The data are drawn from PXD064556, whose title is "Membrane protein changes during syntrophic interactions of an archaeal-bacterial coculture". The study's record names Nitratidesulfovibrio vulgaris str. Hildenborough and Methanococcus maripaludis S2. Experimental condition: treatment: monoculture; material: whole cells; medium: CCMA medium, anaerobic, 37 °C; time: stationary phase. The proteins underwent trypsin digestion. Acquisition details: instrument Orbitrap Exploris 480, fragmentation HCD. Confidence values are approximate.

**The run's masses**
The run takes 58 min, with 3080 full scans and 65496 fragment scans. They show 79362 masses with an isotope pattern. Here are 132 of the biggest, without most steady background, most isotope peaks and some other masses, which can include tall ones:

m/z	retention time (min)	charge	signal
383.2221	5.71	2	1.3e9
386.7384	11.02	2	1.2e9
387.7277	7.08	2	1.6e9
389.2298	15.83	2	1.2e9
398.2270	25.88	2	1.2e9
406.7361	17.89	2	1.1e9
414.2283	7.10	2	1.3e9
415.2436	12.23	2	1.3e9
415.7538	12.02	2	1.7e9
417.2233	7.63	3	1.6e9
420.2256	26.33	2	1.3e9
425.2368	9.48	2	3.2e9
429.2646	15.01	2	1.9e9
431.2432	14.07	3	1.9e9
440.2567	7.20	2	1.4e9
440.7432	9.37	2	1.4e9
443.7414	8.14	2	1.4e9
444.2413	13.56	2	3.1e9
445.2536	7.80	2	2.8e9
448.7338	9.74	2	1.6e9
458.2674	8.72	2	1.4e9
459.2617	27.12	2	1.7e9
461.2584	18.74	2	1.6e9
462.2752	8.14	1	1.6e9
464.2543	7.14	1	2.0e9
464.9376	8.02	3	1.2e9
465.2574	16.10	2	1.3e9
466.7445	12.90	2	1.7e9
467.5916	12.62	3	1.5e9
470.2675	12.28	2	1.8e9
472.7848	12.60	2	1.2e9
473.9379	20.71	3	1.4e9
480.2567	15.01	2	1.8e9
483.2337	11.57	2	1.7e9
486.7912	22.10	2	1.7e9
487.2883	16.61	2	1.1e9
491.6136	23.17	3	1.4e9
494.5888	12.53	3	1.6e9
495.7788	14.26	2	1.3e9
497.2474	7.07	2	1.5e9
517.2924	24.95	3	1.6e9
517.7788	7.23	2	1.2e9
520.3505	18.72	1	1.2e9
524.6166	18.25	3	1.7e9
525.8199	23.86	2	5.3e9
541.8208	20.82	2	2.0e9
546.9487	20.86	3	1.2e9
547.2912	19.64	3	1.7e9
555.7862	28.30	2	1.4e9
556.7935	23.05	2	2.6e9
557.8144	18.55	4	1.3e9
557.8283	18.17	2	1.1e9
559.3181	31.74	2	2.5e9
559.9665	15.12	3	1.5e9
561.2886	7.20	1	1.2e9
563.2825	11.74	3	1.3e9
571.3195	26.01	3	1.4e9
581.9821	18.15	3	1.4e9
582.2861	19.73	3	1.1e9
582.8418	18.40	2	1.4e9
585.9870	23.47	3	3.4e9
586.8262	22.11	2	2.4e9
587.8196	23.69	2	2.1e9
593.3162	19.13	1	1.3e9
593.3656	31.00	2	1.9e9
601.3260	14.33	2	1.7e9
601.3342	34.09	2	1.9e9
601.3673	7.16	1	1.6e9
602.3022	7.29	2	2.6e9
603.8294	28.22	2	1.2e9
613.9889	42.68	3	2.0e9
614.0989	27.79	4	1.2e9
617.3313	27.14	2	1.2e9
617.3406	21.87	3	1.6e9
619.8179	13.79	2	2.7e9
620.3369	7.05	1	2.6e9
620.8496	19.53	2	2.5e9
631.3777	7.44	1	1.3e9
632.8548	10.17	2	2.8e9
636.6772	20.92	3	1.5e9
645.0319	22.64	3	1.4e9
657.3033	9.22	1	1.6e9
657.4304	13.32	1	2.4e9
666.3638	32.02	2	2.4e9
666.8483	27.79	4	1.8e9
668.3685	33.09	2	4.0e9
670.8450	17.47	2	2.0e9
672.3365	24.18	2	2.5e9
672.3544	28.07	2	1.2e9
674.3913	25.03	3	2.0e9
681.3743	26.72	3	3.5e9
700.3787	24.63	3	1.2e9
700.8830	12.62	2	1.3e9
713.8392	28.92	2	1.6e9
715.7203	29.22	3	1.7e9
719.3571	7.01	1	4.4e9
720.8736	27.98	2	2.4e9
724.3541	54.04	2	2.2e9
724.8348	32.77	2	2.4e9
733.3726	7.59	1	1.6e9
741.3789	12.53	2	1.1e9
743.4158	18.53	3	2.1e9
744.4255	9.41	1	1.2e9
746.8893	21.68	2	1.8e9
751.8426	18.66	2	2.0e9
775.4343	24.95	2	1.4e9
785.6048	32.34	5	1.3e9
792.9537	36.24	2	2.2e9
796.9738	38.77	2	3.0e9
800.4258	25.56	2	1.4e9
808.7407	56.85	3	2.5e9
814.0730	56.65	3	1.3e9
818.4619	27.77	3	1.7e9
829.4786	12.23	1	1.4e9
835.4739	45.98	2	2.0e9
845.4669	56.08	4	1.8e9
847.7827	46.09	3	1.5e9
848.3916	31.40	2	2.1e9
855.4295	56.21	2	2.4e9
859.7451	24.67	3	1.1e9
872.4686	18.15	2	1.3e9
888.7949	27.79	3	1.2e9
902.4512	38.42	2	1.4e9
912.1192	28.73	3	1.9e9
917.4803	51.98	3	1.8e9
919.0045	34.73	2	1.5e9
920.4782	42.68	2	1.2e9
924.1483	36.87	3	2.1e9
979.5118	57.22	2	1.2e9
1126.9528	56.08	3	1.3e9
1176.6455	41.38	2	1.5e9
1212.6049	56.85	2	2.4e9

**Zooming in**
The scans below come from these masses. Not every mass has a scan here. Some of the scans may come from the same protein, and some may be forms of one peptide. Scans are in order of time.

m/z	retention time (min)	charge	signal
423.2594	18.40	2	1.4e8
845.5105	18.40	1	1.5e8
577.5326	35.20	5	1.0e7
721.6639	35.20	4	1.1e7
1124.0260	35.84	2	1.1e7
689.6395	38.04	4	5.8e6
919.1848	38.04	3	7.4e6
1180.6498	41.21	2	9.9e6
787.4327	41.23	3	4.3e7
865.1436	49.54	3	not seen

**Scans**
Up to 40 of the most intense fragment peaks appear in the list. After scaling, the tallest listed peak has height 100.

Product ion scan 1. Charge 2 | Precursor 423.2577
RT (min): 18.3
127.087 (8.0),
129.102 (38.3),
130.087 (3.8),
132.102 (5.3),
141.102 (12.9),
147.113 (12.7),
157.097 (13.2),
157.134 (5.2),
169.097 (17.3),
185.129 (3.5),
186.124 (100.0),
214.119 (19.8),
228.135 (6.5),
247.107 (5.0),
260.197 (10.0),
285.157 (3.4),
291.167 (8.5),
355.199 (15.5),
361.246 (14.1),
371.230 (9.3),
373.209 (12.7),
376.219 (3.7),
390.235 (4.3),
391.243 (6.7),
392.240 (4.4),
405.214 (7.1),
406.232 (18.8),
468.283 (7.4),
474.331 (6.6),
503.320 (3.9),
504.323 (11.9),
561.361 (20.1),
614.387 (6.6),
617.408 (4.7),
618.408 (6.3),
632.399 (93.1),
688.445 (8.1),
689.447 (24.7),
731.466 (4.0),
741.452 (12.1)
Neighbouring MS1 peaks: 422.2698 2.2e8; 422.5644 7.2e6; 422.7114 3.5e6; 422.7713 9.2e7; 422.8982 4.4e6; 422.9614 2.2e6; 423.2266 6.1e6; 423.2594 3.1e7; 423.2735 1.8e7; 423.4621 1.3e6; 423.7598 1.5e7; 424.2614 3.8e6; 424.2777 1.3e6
Fragment assignments: {"186.124": "a2", "632.399": "y6", "129.102": "y1-H2O", "561.361": "y5", "214.119": "b2", "361.246": "y3", "373.209": "int. ASLT", "147.113": "y1", "260.197": "y2", "371.230": "int. VASL", "474.331": "y4", "614.387": "y6-H2O", "731.466": "y7", "130.087": "y1-NH3", "285.157": "b3"}
Proposed sequence: NVASLTIK 0.99
Probable second peptide in the scan: GVAIIVSGK, 2+, precursor 422.27. Ions: b2 157.097, b3 228.135, y3 291.167, y4 390.235, y5 503.320

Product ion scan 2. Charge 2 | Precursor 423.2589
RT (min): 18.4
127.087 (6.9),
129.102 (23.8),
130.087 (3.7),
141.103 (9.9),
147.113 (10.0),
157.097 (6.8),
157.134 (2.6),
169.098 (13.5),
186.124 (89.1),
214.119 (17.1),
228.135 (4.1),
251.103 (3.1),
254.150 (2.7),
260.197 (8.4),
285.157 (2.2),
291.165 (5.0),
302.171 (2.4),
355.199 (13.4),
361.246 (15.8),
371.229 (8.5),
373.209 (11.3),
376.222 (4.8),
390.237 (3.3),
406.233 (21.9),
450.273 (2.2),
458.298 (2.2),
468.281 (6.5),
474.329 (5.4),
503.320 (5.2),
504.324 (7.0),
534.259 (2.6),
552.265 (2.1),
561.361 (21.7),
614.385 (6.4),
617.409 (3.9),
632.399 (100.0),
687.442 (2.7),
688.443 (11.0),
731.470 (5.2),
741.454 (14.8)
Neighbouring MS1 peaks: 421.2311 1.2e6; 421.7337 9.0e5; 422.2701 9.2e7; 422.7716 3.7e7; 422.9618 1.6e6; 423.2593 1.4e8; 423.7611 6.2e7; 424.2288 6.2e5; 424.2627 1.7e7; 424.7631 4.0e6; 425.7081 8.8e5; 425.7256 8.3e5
The same precursor as scan 1 and at about the same time. Shared peaks include that scan's b3, y1, y2, y3, y4, y5, y6 and y7.
Fragment assignments: {"632.399": "y6", "186.124": "a2", "129.102": "y1-H2O", "561.361": "y5", "214.119": "b2", "361.246": "y3", "373.209": "int. ASLT", "147.113": "y1", "371.229": "int. VASL", "260.197": "y2", "614.385": "y6-H2O", "474.329": "y4", "731.470": "y7", "130.087": "y1-NH3", "302.171": "int. SLT", "285.157": "b3"}
Proposed sequence: NVASLTIK 0.99
Probable second peptide in the scan: GVAIIVSGK, 2+, precursor 422.27. Ions: b2 157.097, b3 228.135, y3 291.165, y4 390.237, y5 503.320, y7 687.442

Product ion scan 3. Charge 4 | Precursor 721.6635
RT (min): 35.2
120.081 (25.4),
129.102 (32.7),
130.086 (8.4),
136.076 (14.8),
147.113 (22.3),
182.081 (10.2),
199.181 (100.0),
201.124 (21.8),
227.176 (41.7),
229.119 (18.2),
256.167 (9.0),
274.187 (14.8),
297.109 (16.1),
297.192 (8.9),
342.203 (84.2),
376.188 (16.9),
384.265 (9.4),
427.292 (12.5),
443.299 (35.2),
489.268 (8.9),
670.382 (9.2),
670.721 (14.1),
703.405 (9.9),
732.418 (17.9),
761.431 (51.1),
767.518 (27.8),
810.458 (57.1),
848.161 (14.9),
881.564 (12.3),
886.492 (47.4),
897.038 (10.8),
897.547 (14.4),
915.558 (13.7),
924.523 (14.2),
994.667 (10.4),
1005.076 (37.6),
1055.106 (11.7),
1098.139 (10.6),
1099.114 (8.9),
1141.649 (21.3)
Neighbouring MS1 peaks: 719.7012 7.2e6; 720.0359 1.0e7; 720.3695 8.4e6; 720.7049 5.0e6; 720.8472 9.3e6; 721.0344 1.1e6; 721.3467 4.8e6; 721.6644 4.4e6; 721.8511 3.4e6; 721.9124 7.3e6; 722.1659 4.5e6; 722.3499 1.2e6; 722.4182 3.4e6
Fragment assignments: {"199.181": "a2", "342.203": "b3", "810.458": "y24³⁺", "761.431": "y23³⁺", "886.492": "y26³⁺", "227.176": "b2", "1005.076": "y20²⁺", "443.299": "y4", "129.102": "y1-H2O", "767.518": "y7", "120.081": "imm F", "147.113": "y1", "201.124": "int. LS", "1141.649": "y23²⁺", "229.119": "int. LD", "732.418": "y22³⁺", "376.188": "int. DLF", "848.161": "y25³⁺", "897.547": "y18²⁺ isotope", "670.721": "y20³⁺ isotope", "881.564": "y8", "897.038": "y18²⁺", "1098.139": "y22²⁺", "703.405": "y21³⁺", "384.265": "y7²⁺", "670.382": "y20³⁺", "297.192": "int. PAK", "130.086": "y1-NH3"}
Proposed sequence: LLDLFSSVSEGEKAGLSGVLNPKVPAKK 0.90

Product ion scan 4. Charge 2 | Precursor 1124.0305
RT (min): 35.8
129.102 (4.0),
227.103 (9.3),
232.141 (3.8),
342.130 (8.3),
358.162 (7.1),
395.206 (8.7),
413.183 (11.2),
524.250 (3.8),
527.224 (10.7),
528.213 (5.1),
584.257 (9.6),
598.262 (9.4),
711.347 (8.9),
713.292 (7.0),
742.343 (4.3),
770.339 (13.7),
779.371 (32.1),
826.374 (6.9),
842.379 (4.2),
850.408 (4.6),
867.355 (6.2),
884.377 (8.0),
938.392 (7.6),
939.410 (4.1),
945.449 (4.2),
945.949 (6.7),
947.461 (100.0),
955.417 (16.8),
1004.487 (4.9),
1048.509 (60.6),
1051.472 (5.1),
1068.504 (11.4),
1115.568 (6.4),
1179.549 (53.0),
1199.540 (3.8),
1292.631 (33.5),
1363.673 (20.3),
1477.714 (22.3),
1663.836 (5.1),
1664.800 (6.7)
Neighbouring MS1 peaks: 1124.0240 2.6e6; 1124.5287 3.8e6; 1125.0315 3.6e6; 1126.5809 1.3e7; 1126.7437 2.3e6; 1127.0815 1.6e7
Fragment assignments: {"947.461": "y9", "1048.509": "y10", "1179.549": "y11", "1292.631": "y12", "779.371": "y7", "1477.714": "y14", "1363.673": "y13", "955.417": "b8", "770.339": "b6", "1068.504": "b9", "413.183": "int. PEW", "527.224": "int. PEWN", "584.257": "b5", "598.262": "int. PEWNA", "227.103": "int. PE", "711.347": "int. PEWNAL", "395.206": "y3", "342.130": "int. EDP", "884.377": "b7", "938.392": "b8-NH3", "358.162": "b3", "945.949": "y17²⁺ isotope", "867.355": "b7-NH3", "1051.472": "b9-NH3", "528.213": "int. DPEW", "850.408": "y8", "742.343": "a6", "945.449": "y17²⁺", "1199.540": "b10", "524.250": "y4", "232.141": "y2"}
Proposed sequence: LEDPEWNALMTPAPSAEYGR 0.99

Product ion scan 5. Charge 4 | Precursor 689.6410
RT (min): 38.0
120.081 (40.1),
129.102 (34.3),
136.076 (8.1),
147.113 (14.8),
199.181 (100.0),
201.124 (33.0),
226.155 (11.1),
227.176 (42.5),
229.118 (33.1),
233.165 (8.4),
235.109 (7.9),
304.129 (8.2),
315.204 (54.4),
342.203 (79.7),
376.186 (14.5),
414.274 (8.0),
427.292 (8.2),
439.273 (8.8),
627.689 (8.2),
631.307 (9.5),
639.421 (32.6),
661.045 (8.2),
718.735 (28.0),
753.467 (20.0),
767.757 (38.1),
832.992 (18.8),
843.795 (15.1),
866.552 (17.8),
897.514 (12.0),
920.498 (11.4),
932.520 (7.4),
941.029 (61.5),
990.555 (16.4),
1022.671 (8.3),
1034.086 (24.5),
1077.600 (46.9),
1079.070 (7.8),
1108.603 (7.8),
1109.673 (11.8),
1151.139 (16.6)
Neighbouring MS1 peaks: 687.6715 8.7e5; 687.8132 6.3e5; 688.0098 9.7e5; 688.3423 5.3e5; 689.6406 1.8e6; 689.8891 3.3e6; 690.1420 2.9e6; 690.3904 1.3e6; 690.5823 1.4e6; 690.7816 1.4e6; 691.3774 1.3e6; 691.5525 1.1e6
Compared with scan 3, the neutral mass is about 128.09 Da lighter. Recurring here: that scan's b2, b3 and y1. Shifted by that mass, divided by the ion's charge: scan 3's y4 to 315.204 (y3 here), y7 to 639.421 (y6 here), y8 to 753.467 (y7 here), y18²⁺ to 832.992 (y17²⁺ here), y20²⁺ to 941.029 (y19²⁺ here).
Fragment assignments: {"199.181": "a2", "342.203": "b3", "941.029": "y19²⁺", "315.204": "y3", "1077.600": "y22²⁺", "227.176": "b2", "120.081": "imm F", "767.757": "y23³⁺", "129.102": "y1-H2O", "229.118": "int. LD", "201.124": "y2-NH3", "639.421": "y6", "718.735": "y22³⁺", "1034.086": "y21²⁺", "753.467": "y7", "832.992": "y17²⁺", "866.552": "y8", "1151.139": "y23²⁺", "990.555": "y20²⁺", "843.795": "y25³⁺", "147.113": "y1", "376.186": "int. DLF", "897.514": "y18²⁺", "1109.673": "y11", "226.155": "int. PK", "627.689": "y19³⁺", "414.274": "y4", "235.109": "int. FS", "932.520": "y19-NH3²⁺"}
Proposed sequence: LLDLFSSVSEGEKAGLSGVLNPKVPAK 0.99

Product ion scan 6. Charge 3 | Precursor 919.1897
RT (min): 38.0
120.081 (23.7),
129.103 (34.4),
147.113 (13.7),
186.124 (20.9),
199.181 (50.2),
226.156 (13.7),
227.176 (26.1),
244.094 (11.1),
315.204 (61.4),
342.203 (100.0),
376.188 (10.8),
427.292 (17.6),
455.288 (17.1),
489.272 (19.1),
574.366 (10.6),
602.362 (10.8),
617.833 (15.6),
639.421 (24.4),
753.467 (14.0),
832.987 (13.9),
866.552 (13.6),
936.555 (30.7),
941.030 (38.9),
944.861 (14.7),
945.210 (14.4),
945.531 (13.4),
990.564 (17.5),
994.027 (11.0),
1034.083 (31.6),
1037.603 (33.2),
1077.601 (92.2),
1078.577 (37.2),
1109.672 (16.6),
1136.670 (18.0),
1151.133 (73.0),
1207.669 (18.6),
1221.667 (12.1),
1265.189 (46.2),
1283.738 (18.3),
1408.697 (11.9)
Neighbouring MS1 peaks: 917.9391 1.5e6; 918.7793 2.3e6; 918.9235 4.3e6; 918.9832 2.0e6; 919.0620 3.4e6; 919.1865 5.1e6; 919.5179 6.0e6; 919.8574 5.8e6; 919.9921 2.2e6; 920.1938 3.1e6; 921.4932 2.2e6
The same neutral mass as scan 5, in a different charge state and at about the same time. The peaks in common include that scan's y8, y11, y17²⁺, y19²⁺, y20²⁺, y21²⁺, y22²⁺ and y23²⁺.
Fragment assignments: {"342.203": "b3", "1077.601": "y22²⁺", "1151.133": "y23²⁺", "315.204": "y3", "199.181": "a2", "1265.189": "y25²⁺", "941.030": "y19²⁺", "129.103": "y1-H2O", "1034.083": "y21²⁺", "227.176": "b2", "639.421": "y6", "120.081": "imm F", "489.272": "int. LDLF", "1207.669": "y24²⁺", "427.292": "a4", "990.564": "y20²⁺", "455.288": "b4", "1109.672": "y11", "753.467": "y7", "832.987": "y17²⁺", "226.156": "int. PK", "147.113": "y1", "866.552": "y8", "376.188": "int. DLF", "602.362": "b5", "574.366": "a5"}
Proposed sequence: LLDLFSSVSEGEKAGLSGVLNPKVPAK 0.90

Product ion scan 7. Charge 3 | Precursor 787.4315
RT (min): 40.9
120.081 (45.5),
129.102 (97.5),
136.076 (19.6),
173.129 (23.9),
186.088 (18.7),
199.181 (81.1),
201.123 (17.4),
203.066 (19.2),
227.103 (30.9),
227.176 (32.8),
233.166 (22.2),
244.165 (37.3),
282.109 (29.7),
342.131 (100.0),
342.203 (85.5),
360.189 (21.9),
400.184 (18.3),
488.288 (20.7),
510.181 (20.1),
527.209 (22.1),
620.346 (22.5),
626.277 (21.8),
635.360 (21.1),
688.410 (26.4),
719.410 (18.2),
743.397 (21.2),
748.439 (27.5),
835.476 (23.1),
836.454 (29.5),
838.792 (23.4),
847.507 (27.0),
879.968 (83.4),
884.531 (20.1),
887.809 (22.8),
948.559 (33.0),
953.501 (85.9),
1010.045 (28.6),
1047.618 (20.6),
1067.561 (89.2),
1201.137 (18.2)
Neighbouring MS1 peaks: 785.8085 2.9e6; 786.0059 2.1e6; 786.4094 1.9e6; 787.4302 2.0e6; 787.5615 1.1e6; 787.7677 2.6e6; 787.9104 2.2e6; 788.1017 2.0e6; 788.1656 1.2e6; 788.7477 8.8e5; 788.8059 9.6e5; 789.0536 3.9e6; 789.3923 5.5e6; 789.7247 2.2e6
Against scan 5, this peptide measures about 395.26 Da lighter. Recurring here: scan 5's b2 and b3. Moved by the same mass, divided by the ion's charge: scan 5's y6 to 244.165 (y2 here), y17²⁺ to 635.360 (y13²⁺ here), y19²⁺ to 743.397 (y15²⁺ here), y21²⁺ to 836.454 (y17²⁺ here), y22²⁺ to 879.968 (y18²⁺ here).
Fragment assignments: {"129.102": "y1-H2O", "1067.561": "y21²⁺", "953.501": "y19²⁺", "342.203": "b3", "879.968": "y18²⁺", "199.181": "a2", "120.081": "imm F", "244.165": "y2", "227.176": "b2", "836.454": "y17²⁺", "1010.045": "y20²⁺", "173.129": "int. LS-CO", "743.397": "y15²⁺", "635.360": "y13²⁺", "884.531": "y9", "201.123": "int. LS"}
Proposed sequence: LLDLFSSVSEGEKAGLSGVLNPK 0.90

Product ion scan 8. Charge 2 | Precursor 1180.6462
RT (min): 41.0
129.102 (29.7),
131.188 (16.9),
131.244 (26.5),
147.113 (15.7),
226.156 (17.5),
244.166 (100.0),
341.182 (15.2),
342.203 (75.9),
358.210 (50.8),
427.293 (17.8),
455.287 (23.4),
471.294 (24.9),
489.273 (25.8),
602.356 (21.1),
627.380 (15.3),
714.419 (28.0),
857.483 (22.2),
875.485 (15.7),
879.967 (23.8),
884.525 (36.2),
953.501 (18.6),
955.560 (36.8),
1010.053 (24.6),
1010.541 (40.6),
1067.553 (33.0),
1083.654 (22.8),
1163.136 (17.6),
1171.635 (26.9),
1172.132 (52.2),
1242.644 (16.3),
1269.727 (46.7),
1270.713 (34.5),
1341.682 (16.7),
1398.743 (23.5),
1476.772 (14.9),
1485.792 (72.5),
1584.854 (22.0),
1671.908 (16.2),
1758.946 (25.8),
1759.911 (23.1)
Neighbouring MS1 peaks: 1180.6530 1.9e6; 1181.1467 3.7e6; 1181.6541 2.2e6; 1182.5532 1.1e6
The same neutral mass as scan 7, in a different charge state and at about the same time. Recurring here: that scan's b3, y2, y9, y18²⁺, y19²⁺, y20²⁺ and y21²⁺.
Fragment assignments: {"244.166": "y2", "342.203": "b3", "1485.792": "y15", "1172.132": "precursor-NH3²⁺", "358.210": "y3", "1269.727": "y13", "955.560": "y10", "884.525": "y9", "1067.553": "y21²⁺", "129.102": "y1-H2O", "714.419": "y7", "1171.635": "precursor-H2O²⁺", "489.273": "int. LDLF", "1758.946": "y18", "471.294": "y4", "1010.053": "y20²⁺", "879.967": "y18²⁺", "1398.743": "y14", "455.287": "b4", "1083.654": "y11", "857.483": "b8-H2O", "1584.854": "y16", "602.356": "b5", "953.501": "y19²⁺", "427.293": "a4", "226.156": "y2-H2O", "1671.908": "y17", "147.113": "y1", "875.485": "b8", "627.380": "y6", "341.182": "y3-NH3", "1476.772": "b14"}
Proposed sequence: LLDLFSSVSEGEKAGLSGVLNPK 0.99

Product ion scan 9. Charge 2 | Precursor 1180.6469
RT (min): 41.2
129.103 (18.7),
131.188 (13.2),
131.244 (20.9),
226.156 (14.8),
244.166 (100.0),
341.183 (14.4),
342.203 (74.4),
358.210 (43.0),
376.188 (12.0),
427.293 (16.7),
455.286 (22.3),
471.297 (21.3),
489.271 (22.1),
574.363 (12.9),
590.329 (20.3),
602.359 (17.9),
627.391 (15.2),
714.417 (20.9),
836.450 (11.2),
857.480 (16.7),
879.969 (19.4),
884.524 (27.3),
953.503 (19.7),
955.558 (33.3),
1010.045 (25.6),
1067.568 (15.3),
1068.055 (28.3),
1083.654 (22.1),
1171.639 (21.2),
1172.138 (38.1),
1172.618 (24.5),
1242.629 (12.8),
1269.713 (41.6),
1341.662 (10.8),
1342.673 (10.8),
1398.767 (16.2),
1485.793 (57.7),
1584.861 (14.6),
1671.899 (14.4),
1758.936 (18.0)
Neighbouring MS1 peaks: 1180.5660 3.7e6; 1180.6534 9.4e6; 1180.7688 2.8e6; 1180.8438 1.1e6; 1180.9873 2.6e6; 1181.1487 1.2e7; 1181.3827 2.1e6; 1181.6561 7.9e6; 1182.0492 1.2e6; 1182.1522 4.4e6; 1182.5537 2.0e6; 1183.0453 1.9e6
Same precursor as scan 8 and at about the same time. Recurring here: that scan's y15, y16, y17, y18, y18²⁺, y19²⁺, y20²⁺ and y21²⁺.
Fragment assignments: {"244.166": "y2", "342.203": "b3", "1485.793": "y15", "358.210": "y3", "1269.713": "y13", "1172.138": "precursor-NH3²⁺", "955.558": "y10", "884.524": "y9", "1010.045": "y20²⁺", "455.286": "b4", "1083.654": "y11", "489.271": "int. LDLF", "471.297": "y4", "1171.639": "precursor-H2O²⁺", "714.417": "y7", "953.503": "y19²⁺", "879.969": "y18²⁺", "129.103": "y1-H2O", "1758.936": "y18", "602.359": "b5", "427.293": "a4", "857.480": "b8-H2O", "1398.767": "y14", "1067.568": "y21²⁺", "627.391": "y6", "226.156": "y2-H2O", "1584.861": "y16", "341.183": "y3-NH3", "1671.899": "y17", "574.363": "a5", "376.188": "int. DLF", "836.450": "y17²⁺"}
Proposed sequence: LLDLFSSVSEGEKAGLSGVLNPK 0.99

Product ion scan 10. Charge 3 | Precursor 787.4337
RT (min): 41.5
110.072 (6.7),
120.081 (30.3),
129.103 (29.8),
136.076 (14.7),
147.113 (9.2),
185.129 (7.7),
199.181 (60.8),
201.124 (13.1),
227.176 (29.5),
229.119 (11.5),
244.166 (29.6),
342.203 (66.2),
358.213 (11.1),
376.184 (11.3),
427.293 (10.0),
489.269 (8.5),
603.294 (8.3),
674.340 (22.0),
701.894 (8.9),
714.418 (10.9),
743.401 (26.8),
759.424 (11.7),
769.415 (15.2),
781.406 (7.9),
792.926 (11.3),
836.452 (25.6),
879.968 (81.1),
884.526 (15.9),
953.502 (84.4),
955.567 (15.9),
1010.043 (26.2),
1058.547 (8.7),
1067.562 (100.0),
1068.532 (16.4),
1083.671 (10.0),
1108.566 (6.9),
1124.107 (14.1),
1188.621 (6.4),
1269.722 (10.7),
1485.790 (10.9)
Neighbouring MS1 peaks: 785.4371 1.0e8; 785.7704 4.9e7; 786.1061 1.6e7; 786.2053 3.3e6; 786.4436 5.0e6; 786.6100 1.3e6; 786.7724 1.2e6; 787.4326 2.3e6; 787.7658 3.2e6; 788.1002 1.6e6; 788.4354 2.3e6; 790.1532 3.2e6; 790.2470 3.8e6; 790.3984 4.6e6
The same neutral mass as scan 9, at another charge and at about the same time. Recurring here: that scan's y11, y13, y15, y17²⁺, y18²⁺, y19²⁺, y20²⁺ and y21²⁺.
Fragment assignments: {"1067.562": "y21²⁺", "953.502": "y19²⁺", "879.968": "y18²⁺", "342.203": "b3", "199.181": "a2", "120.081": "imm F", "129.103": "y1-H2O", "244.166": "y2", "227.176": "b2", "743.401": "y15²⁺", "1010.043": "y20²⁺", "836.452": "y17²⁺", "884.526": "y9", "955.567": "y10", "1124.107": "y22²⁺", "201.124": "int. LS", "229.119": "int. LD", "792.926": "y16²⁺", "358.213": "y3", "714.418": "y7", "1485.790": "y15", "1269.722": "y13", "1083.671": "y11", "147.113": "y1", "1058.547": "y21-H2O²⁺", "489.269": "int. LDLF"}
Proposed sequence: LLDLFSSVSEGEKAGLSGVLNPK 0.99

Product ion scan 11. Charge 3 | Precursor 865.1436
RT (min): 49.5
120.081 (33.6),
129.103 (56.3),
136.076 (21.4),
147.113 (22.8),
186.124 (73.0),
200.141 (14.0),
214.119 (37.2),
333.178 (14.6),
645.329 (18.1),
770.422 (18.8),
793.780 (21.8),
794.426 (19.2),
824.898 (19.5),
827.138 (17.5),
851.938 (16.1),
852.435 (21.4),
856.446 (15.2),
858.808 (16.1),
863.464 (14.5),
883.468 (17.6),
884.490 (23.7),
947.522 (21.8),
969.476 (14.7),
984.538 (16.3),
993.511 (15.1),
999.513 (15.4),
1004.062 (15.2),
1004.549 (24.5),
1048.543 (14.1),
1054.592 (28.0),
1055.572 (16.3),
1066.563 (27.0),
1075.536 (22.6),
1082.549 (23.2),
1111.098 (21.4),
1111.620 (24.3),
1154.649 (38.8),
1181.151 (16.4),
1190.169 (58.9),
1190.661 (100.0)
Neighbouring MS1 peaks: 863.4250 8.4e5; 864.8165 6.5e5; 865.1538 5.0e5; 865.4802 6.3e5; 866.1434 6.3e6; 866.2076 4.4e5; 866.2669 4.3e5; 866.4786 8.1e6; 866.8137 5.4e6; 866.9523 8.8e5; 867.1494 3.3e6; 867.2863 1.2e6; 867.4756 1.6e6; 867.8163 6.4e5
Fragment assignments: {"1190.661": "y22²⁺ isotope", "186.124": "a2", "1190.169": "y22²⁺", "129.103": "y1-H2O", "1154.649": "y21²⁺", "214.119": "b2", "120.081": "imm F", "1054.592": "y19²⁺", "1082.549": "y10", "147.113": "y1", "793.780": "y22³⁺", "947.522": "y17²⁺", "883.468": "y16²⁺", "1181.151": "y22-H2O²⁺", "858.808": "precursor-H2O³⁺", "1004.062": "y18²⁺", "333.178": "y3"}
Proposed sequence: NVASLTIKVSRLLDLFSSVSEGEK via the M+1 peak 0.85

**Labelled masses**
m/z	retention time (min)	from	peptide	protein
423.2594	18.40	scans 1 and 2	NVASLTIK	atpI
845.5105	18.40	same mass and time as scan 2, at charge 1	NVASLTIK	atpI
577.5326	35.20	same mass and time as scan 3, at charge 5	LLDLFSSVSEGEKAGLSGVLNPKVPAKK	atpI
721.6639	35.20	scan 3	LLDLFSSVSEGEKAGLSGVLNPKVPAKK	atpI
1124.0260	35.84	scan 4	LEDPEWNALMTPAPSAEYGR	atpI
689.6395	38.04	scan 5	LLDLFSSVSEGEKAGLSGVLNPKVPAK	atpI
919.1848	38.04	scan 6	LLDLFSSVSEGEKAGLSGVLNPKVPAK	atpI
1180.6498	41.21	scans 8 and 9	LLDLFSSVSEGEKAGLSGVLNPK	atpI
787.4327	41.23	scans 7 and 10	LLDLFSSVSEGEKAGLSGVLNPK	atpI
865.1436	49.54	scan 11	NVASLTIKVSRLLDLFSSVSEGEK via the M+1 peak	atpI

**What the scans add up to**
- Scans 1, 2, 3, 4, 5, 6, 7, 8, 9, 10 and 11: 6 peptides of A-type ATP synthase subunit I (atpI, Q6LYF2). These scans cover residues 40-98 of its 686 residues.